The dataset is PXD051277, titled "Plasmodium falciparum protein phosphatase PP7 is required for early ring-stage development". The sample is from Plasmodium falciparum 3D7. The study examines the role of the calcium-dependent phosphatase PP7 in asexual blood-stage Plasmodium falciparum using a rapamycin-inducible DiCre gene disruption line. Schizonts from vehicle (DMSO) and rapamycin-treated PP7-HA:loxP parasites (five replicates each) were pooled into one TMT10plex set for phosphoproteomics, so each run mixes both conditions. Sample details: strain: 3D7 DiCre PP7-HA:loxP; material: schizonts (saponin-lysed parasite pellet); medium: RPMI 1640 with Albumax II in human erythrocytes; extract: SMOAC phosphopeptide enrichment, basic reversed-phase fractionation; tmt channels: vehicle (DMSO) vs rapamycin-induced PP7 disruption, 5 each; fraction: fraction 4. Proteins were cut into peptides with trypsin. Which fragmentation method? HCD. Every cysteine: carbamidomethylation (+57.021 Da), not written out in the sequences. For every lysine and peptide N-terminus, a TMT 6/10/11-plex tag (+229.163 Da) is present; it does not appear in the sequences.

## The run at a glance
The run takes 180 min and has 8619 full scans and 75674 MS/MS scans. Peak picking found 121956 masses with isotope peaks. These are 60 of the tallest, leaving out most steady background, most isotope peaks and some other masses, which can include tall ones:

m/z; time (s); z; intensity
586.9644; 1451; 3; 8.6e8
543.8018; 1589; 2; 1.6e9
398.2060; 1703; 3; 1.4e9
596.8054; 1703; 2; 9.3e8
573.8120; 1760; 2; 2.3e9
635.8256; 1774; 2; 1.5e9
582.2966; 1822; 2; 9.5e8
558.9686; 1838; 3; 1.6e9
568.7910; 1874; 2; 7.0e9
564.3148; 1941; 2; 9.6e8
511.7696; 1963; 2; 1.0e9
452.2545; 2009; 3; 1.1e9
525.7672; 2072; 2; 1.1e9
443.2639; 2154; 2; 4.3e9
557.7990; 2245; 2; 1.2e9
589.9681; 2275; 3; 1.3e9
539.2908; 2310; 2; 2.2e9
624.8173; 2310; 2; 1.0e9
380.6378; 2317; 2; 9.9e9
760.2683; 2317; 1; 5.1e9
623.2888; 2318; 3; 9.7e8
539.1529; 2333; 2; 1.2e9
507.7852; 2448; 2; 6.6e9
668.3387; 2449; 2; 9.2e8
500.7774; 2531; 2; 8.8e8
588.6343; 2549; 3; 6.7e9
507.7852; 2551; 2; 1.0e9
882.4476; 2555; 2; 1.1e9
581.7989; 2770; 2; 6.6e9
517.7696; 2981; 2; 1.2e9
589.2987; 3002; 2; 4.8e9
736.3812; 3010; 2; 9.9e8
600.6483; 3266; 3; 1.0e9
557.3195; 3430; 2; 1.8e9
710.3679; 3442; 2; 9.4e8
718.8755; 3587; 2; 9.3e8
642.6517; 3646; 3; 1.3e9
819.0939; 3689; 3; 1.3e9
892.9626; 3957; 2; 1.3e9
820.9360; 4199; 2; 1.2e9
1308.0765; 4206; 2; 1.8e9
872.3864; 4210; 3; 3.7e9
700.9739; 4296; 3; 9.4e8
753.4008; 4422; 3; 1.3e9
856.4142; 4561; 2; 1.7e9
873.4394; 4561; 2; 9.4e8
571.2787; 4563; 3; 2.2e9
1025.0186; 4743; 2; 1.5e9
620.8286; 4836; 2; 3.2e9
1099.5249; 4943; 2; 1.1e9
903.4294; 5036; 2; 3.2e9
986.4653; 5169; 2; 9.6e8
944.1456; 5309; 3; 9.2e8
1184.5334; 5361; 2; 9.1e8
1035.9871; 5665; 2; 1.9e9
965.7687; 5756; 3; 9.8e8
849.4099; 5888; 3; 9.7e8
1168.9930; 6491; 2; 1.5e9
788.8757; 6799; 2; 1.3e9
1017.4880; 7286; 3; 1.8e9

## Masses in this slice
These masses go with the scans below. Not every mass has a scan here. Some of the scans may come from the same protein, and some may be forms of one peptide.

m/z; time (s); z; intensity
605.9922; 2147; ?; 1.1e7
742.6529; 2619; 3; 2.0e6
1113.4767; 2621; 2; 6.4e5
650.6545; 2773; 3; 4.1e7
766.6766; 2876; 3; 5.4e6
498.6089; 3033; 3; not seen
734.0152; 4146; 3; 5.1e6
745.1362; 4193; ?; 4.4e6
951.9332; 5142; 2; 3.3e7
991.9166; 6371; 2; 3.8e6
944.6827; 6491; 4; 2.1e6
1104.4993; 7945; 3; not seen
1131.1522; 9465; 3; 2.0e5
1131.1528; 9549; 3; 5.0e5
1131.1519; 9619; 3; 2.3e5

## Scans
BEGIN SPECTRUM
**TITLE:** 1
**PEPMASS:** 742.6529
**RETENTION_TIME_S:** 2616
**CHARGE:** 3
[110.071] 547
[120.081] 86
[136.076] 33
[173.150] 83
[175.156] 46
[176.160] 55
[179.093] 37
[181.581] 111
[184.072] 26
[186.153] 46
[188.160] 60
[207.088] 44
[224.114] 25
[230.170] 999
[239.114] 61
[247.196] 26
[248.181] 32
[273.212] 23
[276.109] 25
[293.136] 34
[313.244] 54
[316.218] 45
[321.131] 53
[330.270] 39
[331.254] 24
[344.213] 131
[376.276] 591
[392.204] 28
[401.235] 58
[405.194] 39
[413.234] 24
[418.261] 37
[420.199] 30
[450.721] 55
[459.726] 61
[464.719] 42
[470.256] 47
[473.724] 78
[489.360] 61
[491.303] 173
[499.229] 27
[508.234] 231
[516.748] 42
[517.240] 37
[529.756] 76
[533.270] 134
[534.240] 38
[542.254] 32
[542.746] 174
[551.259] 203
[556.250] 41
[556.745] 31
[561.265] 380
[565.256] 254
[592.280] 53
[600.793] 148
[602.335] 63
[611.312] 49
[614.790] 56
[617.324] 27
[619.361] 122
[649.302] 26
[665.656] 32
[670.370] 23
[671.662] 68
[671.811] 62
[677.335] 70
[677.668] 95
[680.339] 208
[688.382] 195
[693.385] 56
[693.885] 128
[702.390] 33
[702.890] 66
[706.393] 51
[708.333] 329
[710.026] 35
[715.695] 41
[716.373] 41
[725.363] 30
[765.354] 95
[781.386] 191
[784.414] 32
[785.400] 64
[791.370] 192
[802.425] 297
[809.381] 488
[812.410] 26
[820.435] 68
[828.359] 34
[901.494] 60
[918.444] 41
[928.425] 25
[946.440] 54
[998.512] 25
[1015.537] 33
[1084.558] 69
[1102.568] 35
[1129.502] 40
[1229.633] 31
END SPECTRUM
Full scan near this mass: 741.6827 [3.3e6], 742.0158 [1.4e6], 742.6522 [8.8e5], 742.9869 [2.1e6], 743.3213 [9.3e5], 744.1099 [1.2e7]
Peaks accounted for:
| m/z | ion |
|---|---|
| 230.170 | tag ion |
| 376.276 | y1 |
| 110.071 | H immonium |
| 809.381 | b5 |
| 561.265 | b3 |
| 708.333 | b4 |
| 802.425 | y5-98 |
| 565.256 | b8-98^2+ |
| 508.234 | b7-98^2+ |
| 680.339 | a4 |
| 688.382 | y4-98 |
| 791.370 | b5-18 |
| 781.386 | a5 |
| 491.303 | y2 |
| 533.270 | a3 |
| 344.213 | b1 |
| 619.361 | y3 |
| 120.081 | F immonium |
| 473.724 | b6^2+ |
| 602.335 | y3-17 |
| 671.811 | b10-98^2+ |
| 239.114 | internal TH |
| 901.494 | y6-98 |
| 401.235 | b2 |
| 614.790 | b9-98^2+ |
| 946.440 | b6 |
| 316.218 | a1 |
| 464.719 | b6-18^2+ |
| 918.444 | a6 |
| 1129.502 | b8-98 |
| 1015.537 | y7-98 |
| 928.425 | b6-18 |
Match: NGCFTHS(ph)NVNS(ph)QDK
P(correct): 99%
Could also be: none

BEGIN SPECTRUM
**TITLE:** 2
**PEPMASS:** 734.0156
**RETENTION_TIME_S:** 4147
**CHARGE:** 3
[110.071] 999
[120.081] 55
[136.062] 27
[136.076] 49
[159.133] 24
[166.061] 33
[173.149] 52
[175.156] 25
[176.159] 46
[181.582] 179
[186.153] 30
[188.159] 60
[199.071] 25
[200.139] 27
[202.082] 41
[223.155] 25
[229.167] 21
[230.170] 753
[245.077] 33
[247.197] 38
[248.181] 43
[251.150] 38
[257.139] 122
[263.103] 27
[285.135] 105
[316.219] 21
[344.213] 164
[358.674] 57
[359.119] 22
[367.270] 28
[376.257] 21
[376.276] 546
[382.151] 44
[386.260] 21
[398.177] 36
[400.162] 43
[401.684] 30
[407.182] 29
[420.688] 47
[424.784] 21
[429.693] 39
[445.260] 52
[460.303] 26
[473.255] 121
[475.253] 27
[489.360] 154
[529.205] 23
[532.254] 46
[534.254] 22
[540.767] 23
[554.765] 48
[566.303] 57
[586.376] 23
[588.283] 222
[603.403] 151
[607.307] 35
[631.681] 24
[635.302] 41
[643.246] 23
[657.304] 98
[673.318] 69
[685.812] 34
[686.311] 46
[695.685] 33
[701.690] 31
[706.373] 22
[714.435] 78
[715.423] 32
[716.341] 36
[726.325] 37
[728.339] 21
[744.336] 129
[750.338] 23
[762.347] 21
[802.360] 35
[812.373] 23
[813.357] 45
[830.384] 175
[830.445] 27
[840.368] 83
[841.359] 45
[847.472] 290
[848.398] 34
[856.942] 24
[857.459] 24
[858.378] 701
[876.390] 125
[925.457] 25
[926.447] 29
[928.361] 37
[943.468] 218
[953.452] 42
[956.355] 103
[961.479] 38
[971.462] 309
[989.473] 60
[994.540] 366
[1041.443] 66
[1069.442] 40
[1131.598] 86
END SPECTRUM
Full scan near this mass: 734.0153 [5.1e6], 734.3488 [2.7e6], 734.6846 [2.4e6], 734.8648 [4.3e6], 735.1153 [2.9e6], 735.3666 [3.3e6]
Peaks accounted for:
| m/z | ion |
|---|---|
| 110.071 | H immonium |
| 230.170 | tag ion |
| 858.378 | b6-98 |
| 376.276 | y1 |
| 994.540 | y6 |
| 971.462 | b7-98 |
| 847.472 | y5 |
| 588.283 | b3 |
| 344.213 | b1 |
| 489.360 | y2 |
| 603.403 | y3 |
| 744.336 | b5-98 |
| 257.139 | internal HF-28 |
| 473.255 | b2 |
| 285.135 | internal HF |
| 956.355 | b6 |
| 657.304 | b4-98 |
| 1131.598 | y7 |
| 714.435 | y4-18 |
| 1041.443 | a7 |
| 566.303 | y7^2+ |
| 120.081 | F immonium |
| 445.260 | a2 |
| 554.765 | b8-98^2+ |
| 686.311 | b10-98^2+ iso1 |
| 400.162 | internal HFD |
| 202.082 | internal SN |
| 1069.442 | b7 |
| 251.150 | internal IH |
| 928.361 | a6 |
| 685.812 | b10-98^2+ |
| 245.077 | internal ED |
| 715.423 | y4-17 |
| 830.445 | y5-17 |
| 263.103 | internal FD |
| 223.155 | internal IH-28 |
| 529.205 | internal HFDE |
| 586.376 | y3-17 |
| 750.338 | b11-98^2+ |
| 359.119 | internal DEN |
| 728.339 | parent-17^3+ |
| 316.219 | a1 |
Match: NEDS(ph)SNIHFDENIK
P(correct): 75%
Could also be: NEDSS(ph)NIHFDENIK (confidence 25%)

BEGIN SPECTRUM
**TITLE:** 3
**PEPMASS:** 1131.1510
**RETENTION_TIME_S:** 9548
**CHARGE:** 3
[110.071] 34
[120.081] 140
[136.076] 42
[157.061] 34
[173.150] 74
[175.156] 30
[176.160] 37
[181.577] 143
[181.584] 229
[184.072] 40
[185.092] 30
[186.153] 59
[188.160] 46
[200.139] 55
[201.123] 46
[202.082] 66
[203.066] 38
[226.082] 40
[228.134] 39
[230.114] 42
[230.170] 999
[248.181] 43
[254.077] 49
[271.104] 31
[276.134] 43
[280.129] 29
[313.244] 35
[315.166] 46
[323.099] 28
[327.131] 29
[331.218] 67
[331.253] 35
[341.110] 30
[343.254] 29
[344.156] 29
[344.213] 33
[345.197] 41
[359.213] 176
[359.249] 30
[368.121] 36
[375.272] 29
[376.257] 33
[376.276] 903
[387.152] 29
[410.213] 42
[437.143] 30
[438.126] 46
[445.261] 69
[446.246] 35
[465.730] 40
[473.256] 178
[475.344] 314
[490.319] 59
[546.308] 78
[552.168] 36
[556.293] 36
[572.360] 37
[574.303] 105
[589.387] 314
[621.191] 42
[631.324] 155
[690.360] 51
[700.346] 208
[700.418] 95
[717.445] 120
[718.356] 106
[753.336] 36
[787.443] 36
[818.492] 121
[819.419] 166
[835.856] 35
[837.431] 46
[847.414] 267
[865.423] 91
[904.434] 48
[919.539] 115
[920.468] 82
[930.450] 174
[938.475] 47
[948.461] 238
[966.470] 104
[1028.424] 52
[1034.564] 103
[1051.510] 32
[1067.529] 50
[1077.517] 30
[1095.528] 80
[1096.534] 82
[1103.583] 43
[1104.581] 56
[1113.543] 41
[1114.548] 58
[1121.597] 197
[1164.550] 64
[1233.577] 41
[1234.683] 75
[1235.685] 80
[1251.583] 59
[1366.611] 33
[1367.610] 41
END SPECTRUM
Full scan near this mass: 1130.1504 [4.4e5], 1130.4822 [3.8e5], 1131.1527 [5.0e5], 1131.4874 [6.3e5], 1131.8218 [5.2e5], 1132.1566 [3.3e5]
Peaks accounted for:
| m/z | ion |
|---|---|
| 230.170 | tag ion |
| 376.276 | y1 |
| 589.387 | y3 |
| 475.344 | y2 |
| 847.414 | b6-18 |
| 948.461 | b7-18 |
| 700.346 | b5-18 |
| 1121.597 | y8 |
| 473.256 | b2 |
| 359.213 | b1 |
| 631.324 | b4 |
| 120.081 | F immonium |
| 818.492 | y5 |
| 717.445 | y4 |
| 919.539 | y6 |
| 718.356 | b5 |
| 574.303 | b3 |
| 966.470 | b7 |
| 1034.564 | y7 |
| 700.418 | y4-17 |
| 865.423 | b6 |
| 1096.534 | b8-18 iso1 |
| 1095.528 | b8-18 |
| 1235.685 | y9 iso1 |
| 546.308 | a3 |
| 1234.683 | y9 |
| 445.261 | a2 |
| 331.218 | a1 |
| 202.082 | internal NS |
| 1104.581 | y8-17 |
| 200.139 | internal NL-28 |
| 690.360 | a5 |
| 938.475 | a7 |
| 201.123 | internal LS |
| 315.166 | internal SNL |
| 837.431 | a6 |
| 1103.583 | y8-18 |
| 230.114 | internal TQ |
| 1113.543 | b8 |
| 184.072 | internal NS-18 |
| 228.134 | internal NL |
| 203.066 | internal SD |
| 572.360 | y3-17 |
| 556.293 | b3-18 |
| 359.249 | y1-17 |
| 344.156 | internal TQN |
Match: ENTGSFTFS(ph)S(ph)DS(ph)NSNLLSDTTQNVK
P(correct): 25%
Could also be: ENTGSFTFS(ph)S(ph)DSNS(ph)NLLSDTTQNVK (confidence 25%); ENTGSFTFSS(ph)DS(ph)NS(ph)NLLSDTTQNVK (confidence 25%); ENTGSFTFS(ph)SDS(ph)NS(ph)NLLSDTTQNVK (confidence 20%)

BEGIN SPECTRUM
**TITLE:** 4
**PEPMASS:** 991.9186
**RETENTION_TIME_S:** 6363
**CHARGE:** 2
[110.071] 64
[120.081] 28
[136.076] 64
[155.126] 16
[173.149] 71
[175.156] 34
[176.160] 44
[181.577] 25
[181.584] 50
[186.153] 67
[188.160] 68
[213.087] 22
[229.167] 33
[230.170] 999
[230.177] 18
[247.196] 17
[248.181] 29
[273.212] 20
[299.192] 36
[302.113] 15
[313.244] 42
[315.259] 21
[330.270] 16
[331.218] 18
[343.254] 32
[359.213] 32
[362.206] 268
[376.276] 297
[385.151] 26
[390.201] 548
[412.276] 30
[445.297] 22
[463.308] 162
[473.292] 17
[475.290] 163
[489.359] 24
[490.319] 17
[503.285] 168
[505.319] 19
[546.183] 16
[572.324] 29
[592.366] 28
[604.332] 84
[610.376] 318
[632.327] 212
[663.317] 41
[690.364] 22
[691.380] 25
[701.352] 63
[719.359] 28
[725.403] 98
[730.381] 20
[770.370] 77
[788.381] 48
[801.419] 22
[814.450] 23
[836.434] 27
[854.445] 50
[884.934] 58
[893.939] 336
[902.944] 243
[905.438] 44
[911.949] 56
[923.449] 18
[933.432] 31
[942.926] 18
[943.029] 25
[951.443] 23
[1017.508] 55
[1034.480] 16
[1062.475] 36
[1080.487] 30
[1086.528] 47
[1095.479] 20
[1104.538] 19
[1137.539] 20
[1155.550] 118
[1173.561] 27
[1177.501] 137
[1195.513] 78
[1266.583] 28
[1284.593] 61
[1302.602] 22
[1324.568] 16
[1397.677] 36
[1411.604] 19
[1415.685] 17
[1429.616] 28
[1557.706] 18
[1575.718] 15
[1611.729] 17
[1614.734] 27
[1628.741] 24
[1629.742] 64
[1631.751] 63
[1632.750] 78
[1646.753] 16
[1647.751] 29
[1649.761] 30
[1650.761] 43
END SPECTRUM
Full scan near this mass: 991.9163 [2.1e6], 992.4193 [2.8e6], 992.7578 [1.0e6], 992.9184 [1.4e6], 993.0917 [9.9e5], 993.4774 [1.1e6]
Peaks accounted for:
| m/z | ion |
|---|---|
| 230.170 | tag ion |
| 390.201 | b1 |
| 610.376 | y3 |
| 376.276 | y1 |
| 362.206 | a1 |
| 632.327 | b3 |
| 503.285 | b2 |
| 475.290 | a2 |
| 463.308 | y2 |
| 725.403 | y4 |
| 604.332 | a3 |
| 136.076 | Y immonium |
| 701.352 | b4-98 |
| 1017.508 | y6 |
| 854.445 | y5 |
| 1086.528 | y7-98 |
| 592.366 | y3-18 |
| 120.081 | F immonium |
| 836.434 | y5-18 |
| 445.297 | y2-18 |
| 942.926 | parent-98^2+ |
Match: CIES(ph)S(ph)YEDFSK
P(correct): 80%
Could also be: CIESS(ph)Y(ph)EDFSK (confidence 15%)

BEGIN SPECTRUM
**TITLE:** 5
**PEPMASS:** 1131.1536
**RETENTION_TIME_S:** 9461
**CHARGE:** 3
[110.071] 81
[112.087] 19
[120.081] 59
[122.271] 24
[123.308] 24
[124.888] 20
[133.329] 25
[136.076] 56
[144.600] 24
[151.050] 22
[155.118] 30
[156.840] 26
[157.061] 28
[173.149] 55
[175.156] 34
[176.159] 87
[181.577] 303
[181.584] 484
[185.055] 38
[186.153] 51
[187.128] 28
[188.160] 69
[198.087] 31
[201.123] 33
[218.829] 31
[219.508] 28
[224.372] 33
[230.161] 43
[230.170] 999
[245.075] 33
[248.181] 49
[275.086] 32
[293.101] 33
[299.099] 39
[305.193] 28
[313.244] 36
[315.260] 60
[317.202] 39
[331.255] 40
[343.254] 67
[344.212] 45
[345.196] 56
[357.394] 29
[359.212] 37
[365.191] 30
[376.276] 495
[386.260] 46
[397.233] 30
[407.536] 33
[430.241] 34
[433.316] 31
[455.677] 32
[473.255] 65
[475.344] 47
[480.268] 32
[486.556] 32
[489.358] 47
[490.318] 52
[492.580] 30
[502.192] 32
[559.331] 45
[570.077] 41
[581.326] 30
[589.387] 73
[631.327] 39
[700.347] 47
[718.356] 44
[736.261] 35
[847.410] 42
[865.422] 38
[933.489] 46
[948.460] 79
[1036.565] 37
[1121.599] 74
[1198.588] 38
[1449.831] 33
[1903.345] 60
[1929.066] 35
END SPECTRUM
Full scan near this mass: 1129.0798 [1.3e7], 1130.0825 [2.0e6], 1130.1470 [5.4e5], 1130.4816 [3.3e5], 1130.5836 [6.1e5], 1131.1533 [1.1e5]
Peaks accounted for:
| m/z | ion |
|---|---|
| 230.170 | tag ion |
| 376.276 | y1 |
| 948.460 | b7-98 |
| 1121.599 | y8 |
| 589.387 | y3 |
| 473.255 | b2 |
| 120.081 | F immonium |
| 700.347 | b5-18 |
| 475.344 | y2 |
| 718.356 | b5 |
| 847.410 | b6-18 |
| 631.327 | b4 |
| 865.422 | b6 |
| 359.212 | b1 |
Match: ENTGSFT(ph)FS(ph)SDSNS(ph)NLLSDTTQNVK
P(correct): 10%
Could also be: ENTGSFT(ph)FS(ph)SDS(ph)NSNLLSDTTQNVK (confidence 10%); ENTGSFT(ph)FS(ph)S(ph)DSNSNLLSDTTQNVK (confidence 10%); ENTGSFT(ph)FSS(ph)DSNS(ph)NLLSDTTQNVK (confidence 10%)

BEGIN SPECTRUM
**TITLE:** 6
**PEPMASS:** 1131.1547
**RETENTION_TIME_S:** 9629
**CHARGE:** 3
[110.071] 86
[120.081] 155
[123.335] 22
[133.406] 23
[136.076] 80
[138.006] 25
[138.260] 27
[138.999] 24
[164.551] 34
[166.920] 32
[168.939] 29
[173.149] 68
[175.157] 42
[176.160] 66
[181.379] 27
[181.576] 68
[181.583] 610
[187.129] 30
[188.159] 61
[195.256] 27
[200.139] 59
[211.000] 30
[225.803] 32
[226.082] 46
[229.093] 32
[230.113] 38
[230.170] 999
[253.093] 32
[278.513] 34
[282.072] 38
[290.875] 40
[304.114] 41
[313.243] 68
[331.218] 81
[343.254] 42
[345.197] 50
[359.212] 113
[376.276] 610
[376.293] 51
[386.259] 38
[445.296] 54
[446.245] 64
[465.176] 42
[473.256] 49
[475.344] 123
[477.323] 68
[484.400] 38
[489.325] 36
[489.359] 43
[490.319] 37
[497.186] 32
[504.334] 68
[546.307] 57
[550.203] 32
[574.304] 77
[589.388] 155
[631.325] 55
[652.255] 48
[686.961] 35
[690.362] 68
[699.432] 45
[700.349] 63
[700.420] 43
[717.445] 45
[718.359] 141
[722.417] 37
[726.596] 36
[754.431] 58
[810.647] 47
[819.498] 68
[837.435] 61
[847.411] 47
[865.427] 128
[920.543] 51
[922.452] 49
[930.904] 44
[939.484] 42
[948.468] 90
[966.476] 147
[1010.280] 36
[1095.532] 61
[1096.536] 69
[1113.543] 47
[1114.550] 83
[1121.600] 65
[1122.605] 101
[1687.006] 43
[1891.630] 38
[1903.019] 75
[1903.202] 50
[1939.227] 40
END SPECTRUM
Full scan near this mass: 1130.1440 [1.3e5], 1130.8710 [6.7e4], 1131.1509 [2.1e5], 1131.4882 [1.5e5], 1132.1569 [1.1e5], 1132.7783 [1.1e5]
Peaks accounted for:
| m/z | ion |
|---|---|
| 230.170 | tag ion |
| 376.276 | y1 |
| 589.388 | y3 |
| 120.081 | F immonium |
| 966.476 | b7 |
| 718.359 | b5 |
| 865.427 | b6 |
| 475.344 | y2 |
| 359.212 | b1 |
| 948.468 | b7-18 |
| 331.218 | a1 |
| 574.304 | b3 |
| 1096.536 | b8-18 iso1 |
| 690.362 | a5 |
| 1121.600 | y8 |
| 700.349 | b5-18 |
| 1095.532 | b8-18 |
| 837.435 | a6 |
| 546.307 | a3 |
| 631.325 | b4 |
| 473.256 | b2 |
| 1113.543 | b8 |
| 847.411 | b6-18 |
| 717.445 | y4 |
| 699.432 | y4-18 |
| 700.420 | y4-17 |
| 304.114 | internal SDT |
Match: ENTGSFTFS(ph)S(ph)DS(ph)NSNLLSDTTQNVK
P(correct): 20%
Could also be: ENTGSFTFS(ph)S(ph)DSNS(ph)NLLSDTTQNVK (confidence 20%); ENTGSFTFSS(ph)DS(ph)NS(ph)NLLSDTTQNVK (confidence 20%); ENTGSFTFS(ph)SDS(ph)NS(ph)NLLSDTTQNVK (confidence 15%)

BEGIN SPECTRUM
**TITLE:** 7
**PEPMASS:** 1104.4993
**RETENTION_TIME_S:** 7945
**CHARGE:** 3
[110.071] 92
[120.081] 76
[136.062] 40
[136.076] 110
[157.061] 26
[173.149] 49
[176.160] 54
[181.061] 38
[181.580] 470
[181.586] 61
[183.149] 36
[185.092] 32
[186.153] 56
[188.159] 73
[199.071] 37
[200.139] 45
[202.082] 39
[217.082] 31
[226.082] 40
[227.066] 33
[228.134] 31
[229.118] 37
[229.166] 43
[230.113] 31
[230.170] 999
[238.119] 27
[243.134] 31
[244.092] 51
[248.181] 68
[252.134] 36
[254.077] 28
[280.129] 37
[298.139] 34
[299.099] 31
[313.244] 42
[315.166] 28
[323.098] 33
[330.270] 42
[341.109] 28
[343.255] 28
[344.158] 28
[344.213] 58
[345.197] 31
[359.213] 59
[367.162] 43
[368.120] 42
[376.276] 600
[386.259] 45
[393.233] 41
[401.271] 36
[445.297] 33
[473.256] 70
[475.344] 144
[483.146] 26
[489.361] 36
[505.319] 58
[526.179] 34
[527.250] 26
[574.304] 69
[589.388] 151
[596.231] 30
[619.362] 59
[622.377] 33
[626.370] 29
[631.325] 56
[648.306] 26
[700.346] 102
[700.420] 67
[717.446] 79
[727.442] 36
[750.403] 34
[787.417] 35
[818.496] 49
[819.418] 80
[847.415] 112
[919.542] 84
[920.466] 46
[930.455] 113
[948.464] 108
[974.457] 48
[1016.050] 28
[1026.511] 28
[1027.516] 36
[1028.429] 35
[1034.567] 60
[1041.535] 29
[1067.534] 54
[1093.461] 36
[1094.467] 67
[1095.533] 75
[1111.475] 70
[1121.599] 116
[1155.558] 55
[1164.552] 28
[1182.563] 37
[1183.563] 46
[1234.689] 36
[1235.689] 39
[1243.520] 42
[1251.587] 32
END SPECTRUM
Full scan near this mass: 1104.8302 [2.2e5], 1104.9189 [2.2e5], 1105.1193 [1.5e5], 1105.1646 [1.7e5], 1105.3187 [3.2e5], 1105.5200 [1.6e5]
Peaks accounted for:
| m/z | ion |
|---|---|
| 230.170 | tag ion |
| 376.276 | y1 |
| 589.388 | y3 |
| 475.344 | y2 |
| 1121.599 | y8 |
| 847.415 | b6-98 |
| 948.464 | b7-98 |
| 700.346 | b5-98 |
| 919.542 | y6 |
| 717.446 | y4 |
| 120.081 | F immonium |
| 1095.533 | b8-98 |
| 473.256 | b2 |
| 574.304 | b3 |
| 700.420 | y4-17 |
| 1034.567 | y7 |
| 359.213 | b1 |
| 631.325 | b4 |
| 818.496 | y5 |
| 1183.563 | b9-98 iso1 |
| 1235.689 | y9 iso1 |
| 1182.563 | b9-98 |
| 1234.689 | y9 |
| 1028.429 | b7-18 |
| 344.158 | internal TQN |
Match: ENTGS(ph)FTFSSDSNS(ph)NLLSDTTQNVK
P(correct): 30%
Could also be: ENTGS(ph)FTFSS(ph)DSNSNLLSDTTQNVK (confidence 30%); ENTGS(ph)FTFSSDS(ph)NSNLLSDTTQNVK (confidence 25%)

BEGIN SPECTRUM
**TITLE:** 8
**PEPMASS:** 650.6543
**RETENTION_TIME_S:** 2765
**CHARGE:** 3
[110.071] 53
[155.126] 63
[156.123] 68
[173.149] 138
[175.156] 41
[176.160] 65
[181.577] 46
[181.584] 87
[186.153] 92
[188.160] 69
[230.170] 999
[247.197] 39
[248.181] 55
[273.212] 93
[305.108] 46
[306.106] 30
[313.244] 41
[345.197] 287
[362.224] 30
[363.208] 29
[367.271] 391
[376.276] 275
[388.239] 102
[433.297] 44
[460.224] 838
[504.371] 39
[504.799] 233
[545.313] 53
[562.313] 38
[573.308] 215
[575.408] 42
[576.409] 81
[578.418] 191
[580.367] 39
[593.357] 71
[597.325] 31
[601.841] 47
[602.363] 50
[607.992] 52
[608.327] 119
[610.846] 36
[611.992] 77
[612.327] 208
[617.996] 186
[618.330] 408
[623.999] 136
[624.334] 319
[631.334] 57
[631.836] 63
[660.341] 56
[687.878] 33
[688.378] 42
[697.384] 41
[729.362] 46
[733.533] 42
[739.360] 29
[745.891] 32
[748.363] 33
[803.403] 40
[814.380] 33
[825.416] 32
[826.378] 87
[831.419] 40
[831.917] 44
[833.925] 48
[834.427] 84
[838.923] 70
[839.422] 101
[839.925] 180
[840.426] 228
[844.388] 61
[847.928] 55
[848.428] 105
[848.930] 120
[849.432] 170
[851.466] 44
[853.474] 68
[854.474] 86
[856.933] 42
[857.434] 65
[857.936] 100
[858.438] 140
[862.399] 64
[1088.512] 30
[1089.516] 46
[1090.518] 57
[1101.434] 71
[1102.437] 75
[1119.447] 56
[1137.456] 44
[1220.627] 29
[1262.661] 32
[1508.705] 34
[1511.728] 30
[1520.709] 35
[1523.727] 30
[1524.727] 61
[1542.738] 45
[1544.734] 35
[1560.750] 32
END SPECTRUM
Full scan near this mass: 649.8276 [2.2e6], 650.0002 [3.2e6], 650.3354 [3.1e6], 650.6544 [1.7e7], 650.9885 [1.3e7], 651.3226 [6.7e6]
Peaks accounted for:
| m/z | ion |
|---|---|
| 230.170 | tag ion |
| 460.224 | b2 |
| 618.330 | parent-98^3+ iso1 |
| 367.271 | y2^2+ |
| 345.197 | b1 |
| 376.276 | y1 |
| 504.799 | y4^2+ |
| 573.308 | b3 |
| 617.996 | parent-98^3+ |
| 844.388 | b6-98 |
| 660.341 | b4 |
| 1119.447 | b8-98 |
| 545.313 | a3 |
| 729.362 | b5-98 |
| 733.533 | y2 |
| 562.313 | y5^2+ |
Match: DDLSS(ph)DCDKK
P(correct): 95%
Could also be: none

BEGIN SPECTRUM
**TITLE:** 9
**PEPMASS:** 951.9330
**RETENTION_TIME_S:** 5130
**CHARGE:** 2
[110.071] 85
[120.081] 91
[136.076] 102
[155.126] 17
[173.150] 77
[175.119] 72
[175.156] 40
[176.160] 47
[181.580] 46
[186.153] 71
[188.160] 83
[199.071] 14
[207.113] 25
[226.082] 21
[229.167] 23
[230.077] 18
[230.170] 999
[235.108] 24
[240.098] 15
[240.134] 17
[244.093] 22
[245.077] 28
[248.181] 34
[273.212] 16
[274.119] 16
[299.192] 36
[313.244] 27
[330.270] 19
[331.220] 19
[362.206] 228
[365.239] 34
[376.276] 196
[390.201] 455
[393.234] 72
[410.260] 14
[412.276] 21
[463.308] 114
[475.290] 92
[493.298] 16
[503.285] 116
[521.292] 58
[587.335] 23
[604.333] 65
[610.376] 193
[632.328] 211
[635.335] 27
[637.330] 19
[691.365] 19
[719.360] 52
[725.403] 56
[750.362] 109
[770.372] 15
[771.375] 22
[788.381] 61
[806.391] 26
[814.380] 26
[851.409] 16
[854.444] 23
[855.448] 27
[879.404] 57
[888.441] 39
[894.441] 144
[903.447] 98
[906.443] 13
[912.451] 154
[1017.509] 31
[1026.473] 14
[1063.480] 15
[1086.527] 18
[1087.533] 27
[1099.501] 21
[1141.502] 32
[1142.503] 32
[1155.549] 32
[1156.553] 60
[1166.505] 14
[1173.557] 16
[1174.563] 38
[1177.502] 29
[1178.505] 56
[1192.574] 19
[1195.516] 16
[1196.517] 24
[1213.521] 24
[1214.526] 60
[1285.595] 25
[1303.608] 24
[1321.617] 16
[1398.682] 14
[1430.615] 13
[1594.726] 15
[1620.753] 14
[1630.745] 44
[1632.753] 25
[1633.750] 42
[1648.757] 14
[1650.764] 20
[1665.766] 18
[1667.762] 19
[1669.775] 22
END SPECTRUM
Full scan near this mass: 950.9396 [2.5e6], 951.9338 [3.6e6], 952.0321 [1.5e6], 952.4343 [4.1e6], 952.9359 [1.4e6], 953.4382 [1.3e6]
Peaks accounted for:
| m/z | ion |
|---|---|
| 230.170 | tag ion |
| 390.201 | b1 |
| 362.206 | a1 |
| 632.328 | b3 |
| 376.276 | y1 |
| 610.376 | y3 |
| 503.285 | b2 |
| 463.308 | y2 |
| 136.076 | Y immonium |
| 475.290 | a2 |
| 120.081 | F immonium |
| 604.333 | a3 |
| 788.381 | b5-98 |
| 725.403 | y4 |
| 719.360 | b4 |
| 1017.509 | y6 |
| 1196.517 | b8-98 iso1 |
| 854.444 | y5 |
| 691.365 | a4 |
| 1086.527 | y7-98 |
| 1195.516 | b8-98 |
| 1173.557 | y8-98 |
| 1166.505 | y7-18 |
Match: CIESS(ph)YEDFSK
P(correct): 98%
Could also be: none

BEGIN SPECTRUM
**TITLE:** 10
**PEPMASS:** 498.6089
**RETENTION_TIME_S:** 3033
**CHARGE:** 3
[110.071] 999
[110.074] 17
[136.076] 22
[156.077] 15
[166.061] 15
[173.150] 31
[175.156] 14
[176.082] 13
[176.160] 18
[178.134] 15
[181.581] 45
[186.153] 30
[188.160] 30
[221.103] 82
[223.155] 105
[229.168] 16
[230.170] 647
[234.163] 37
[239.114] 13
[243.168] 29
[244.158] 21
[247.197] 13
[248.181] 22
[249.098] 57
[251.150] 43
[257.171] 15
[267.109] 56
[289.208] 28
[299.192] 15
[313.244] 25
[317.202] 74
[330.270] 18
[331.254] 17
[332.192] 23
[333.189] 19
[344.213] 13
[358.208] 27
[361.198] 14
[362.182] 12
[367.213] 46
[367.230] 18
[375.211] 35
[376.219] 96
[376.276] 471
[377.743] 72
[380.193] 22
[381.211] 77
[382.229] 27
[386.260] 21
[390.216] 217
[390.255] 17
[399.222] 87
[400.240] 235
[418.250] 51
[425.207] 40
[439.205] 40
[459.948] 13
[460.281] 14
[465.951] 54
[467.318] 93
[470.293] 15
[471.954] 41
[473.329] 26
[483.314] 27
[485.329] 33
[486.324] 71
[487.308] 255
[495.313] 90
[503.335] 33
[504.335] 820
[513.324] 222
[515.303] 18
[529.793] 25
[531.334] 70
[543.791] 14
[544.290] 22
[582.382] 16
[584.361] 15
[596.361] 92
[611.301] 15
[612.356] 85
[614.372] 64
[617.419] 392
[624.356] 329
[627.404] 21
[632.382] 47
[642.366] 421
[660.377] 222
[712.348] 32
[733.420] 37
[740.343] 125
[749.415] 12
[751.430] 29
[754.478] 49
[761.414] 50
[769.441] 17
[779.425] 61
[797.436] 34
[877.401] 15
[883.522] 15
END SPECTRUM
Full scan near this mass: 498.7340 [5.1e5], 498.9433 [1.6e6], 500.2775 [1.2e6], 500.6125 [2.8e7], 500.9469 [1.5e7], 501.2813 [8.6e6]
Peaks accounted for:
| m/z | ion |
|---|---|
| 110.071 | H immonium |
| 504.335 | y2 |
| 230.170 | tag ion |
| 376.276 | y1 |
| 642.366 | b4-98 |
| 617.419 | y3 |
| 487.308 | y2-17 |
| 400.240 | b2-98 |
| 513.324 | b3-98 |
| 390.216 | b5-98^2+ |
| 740.343 | b4 |
| 223.155 | internal HI-28 |
| 317.202 | b1 |
| 377.743 | y4^2+ |
| 486.324 | y2-18 |
| 779.425 | b5-98 |
| 249.098 | internal EH-18 |
| 267.109 | internal EH |
| 465.951 | parent-98^3+ |
| 754.478 | y4 |
| 251.150 | internal HI |
| 439.205 | b5^2+ |
| 712.348 | a4 |
| 289.208 | a1 |
| 380.193 | internal LEH |
| 244.158 | y2-17^2+ |
| 883.522 | y5 |
| 877.401 | b5 |
| 611.301 | b3 |
| 239.114 | internal EH-28 |
| 362.182 | internal LEH-18 |
Match: ST(ph)LEHIQK
P(correct): 90%
Could also be: S(ph)TLEHIQK (confidence 10%)

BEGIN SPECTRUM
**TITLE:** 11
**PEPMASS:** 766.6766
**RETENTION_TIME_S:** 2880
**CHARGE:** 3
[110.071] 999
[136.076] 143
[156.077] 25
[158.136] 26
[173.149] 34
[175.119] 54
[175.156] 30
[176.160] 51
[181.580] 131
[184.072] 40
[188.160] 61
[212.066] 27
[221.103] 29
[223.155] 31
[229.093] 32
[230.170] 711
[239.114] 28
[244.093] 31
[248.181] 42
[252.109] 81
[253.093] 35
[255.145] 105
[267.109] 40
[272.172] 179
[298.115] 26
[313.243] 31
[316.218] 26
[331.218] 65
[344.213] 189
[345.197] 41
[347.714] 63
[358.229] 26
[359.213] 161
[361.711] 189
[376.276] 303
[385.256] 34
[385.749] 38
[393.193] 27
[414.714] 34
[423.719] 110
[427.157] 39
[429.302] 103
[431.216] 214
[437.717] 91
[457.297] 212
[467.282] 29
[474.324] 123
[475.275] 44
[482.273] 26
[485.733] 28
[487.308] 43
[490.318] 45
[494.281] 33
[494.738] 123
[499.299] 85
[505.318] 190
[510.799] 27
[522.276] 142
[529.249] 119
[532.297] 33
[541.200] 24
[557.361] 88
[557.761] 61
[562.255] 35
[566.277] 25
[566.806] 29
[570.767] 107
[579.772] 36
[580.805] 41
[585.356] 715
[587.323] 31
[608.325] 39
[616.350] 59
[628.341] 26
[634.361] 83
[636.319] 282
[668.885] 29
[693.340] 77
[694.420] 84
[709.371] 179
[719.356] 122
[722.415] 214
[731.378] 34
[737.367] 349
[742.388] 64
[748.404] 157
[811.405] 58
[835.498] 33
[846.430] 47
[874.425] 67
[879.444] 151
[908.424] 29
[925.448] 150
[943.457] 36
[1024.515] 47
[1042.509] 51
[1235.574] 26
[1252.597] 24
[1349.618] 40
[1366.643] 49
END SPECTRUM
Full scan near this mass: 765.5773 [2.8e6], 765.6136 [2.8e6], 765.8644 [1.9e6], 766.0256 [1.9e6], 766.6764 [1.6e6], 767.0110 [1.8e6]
Peaks accounted for:
| m/z | ion |
|---|---|
| 110.071 | H immonium |
| 230.170 | tag ion |
| 737.367 | b4 |
| 376.276 | y1 |
| 636.319 | b3 |
| 431.216 | y5-18^2+ |
| 505.318 | y2 |
| 709.371 | a4 |
| 359.213 | b1 |
| 748.404 | y4 |
| 879.444 | y5 |
| 136.076 | Y immonium |
| 522.276 | b2 |
| 494.738 | b6^2+ |
| 719.356 | b4-18 |
| 529.249 | b7-98^2+ |
| 437.717 | b5^2+ |
| 634.361 | y3 |
| 252.109 | internal HN |
| 874.425 | b5 |
| 331.218 | a1 |
| 616.350 | y3-18 |
| 1042.509 | y6 |
| 846.430 | a5 |
| 487.308 | y2-18 |
| 608.325 | a3 |
| 579.772 | b8-98^2+ |
| 731.378 | y4-17 |
| 494.281 | a2 |
| 244.093 | internal NE |
| 221.103 | internal TH-18 |
| 485.733 | b6-18^2+ |
| 239.114 | internal TH |
Match: EYNTHNS(ph)TYMNEEK
P(correct): 95%
Could also be: none

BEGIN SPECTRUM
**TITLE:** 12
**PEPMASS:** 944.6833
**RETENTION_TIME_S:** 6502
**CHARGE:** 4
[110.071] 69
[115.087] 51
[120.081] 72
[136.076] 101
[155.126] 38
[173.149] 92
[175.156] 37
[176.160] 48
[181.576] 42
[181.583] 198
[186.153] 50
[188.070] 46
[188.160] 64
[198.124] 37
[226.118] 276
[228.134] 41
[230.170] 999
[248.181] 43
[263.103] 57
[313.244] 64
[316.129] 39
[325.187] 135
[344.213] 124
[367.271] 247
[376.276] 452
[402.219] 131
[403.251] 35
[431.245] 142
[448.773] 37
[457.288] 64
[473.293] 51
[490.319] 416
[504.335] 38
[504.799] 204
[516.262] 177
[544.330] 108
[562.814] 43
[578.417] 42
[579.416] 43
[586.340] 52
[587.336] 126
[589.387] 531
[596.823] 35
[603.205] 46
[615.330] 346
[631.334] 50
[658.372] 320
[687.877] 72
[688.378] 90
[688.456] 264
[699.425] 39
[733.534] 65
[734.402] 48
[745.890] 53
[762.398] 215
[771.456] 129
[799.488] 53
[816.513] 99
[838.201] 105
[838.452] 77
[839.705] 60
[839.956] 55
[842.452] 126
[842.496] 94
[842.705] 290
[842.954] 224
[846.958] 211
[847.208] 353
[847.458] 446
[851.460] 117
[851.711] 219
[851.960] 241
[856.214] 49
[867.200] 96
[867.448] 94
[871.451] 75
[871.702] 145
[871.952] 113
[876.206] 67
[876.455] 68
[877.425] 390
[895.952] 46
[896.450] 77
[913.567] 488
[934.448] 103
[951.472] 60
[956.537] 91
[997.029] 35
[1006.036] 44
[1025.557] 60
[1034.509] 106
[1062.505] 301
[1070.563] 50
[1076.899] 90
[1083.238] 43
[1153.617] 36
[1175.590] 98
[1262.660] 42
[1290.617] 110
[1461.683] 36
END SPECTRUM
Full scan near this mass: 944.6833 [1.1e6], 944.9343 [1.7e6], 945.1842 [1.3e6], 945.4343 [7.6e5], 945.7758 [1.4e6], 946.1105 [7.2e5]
Peaks accounted for:
| m/z | ion |
|---|---|
| 230.170 | tag ion |
| 376.276 | y1 |
| 658.372 | b4 |
| 367.271 | y2^2+ |
| 504.799 | y4^2+ |
| 431.245 | b2 |
| 771.456 | b5 |
| 344.213 | b1 |
| 1290.617 | y6 |
| 544.330 | b3 |
| 842.496 | b6 |
| 956.537 | b7 |
| 733.534 | y2 |
| 1025.557 | b8-98 |
| 1153.617 | b9-98 |
| 596.823 | y6-98^2+ |
| 403.251 | a2 |
Match: NSLNLANS(ph)QS(ph)SLKDDLS(ph)S(ph)DCDKK
P(correct): 30%
Could also be: NSLNLANS(ph)QSS(ph)LKDDLS(ph)S(ph)DCDKK (confidence 30%); NSLNLANS(ph)QS(ph)S(ph)LKDDLSS(ph)DCDKK (confidence 25%); NSLNLANSQS(ph)S(ph)LKDDLS(ph)S(ph)DCDKK (confidence 15%)

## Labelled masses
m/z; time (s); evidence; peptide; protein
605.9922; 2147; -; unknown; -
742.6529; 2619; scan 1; NGCFTHS(ph)NVNS(ph)QDK; Oxidation resistance protein 1 (Q8I2V5)
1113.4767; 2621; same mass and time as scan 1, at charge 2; NGCFTHS(ph)NVNS(ph)QDK; Oxidation resistance protein 1 (Q8I2V5)
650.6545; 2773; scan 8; DDLSS(ph)DCDKK; Oxidation resistance protein 1 (Q8I2V5)
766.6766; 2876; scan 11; EYNTHNS(ph)TYMNEEK; Oxidation resistance protein 1 (Q8I2V5)
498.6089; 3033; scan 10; ST(ph)LEHIQK (site uncertain); Oxidation resistance protein 1 (Q8I2V5)
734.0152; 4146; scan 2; NEDS(ph)SNIHFDENIK (site uncertain); Oxidation resistance protein 1 (Q8I2V5)
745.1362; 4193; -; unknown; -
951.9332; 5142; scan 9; CIESS(ph)YEDFSK; Oxidation resistance protein 1 (Q8I2V5)
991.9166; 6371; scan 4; CIES(ph)S(ph)YEDFSK (site uncertain); Oxidation resistance protein 1 (Q8I2V5)
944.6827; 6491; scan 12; NSLNLANS(ph)QS(ph)SLKDDLS(ph)S(ph)DCDKK (site uncertain); Oxidation resistance protein 1 (Q8I2V5)
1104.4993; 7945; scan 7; ENTGS(ph)FTFSSDSNS(ph)NLLSDTTQNVK (site uncertain); Oxidation resistance protein 1 (Q8I2V5)
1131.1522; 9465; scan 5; ENTGSFT(ph)FS(ph)SDSNS(ph)NLLSDTTQNVK (only a guess); Oxidation resistance protein 1 (Q8I2V5), if the peptide is right
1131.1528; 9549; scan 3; ENTGSFTFS(ph)S(ph)DS(ph)NSNLLSDTTQNVK (site uncertain); Oxidation resistance protein 1 (Q8I2V5)
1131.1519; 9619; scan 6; ENTGSFTFS(ph)S(ph)DS(ph)NSNLLSDTTQNVK (only a guess); Oxidation resistance protein 1 (Q8I2V5), if the peptide is right

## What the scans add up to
- Scans 1, 2, 3, 4, 7, 8, 9, 10, 11 and 12: 8 peptides of Oxidation resistance protein 1 (PF3D7_0919800, Q8I2V5). These scans cover residues 383-405, 453-477, 496-509, 518-531, 834-852 and 861-874 of its 1078 residues. Scans 5 and 6 may belong here too.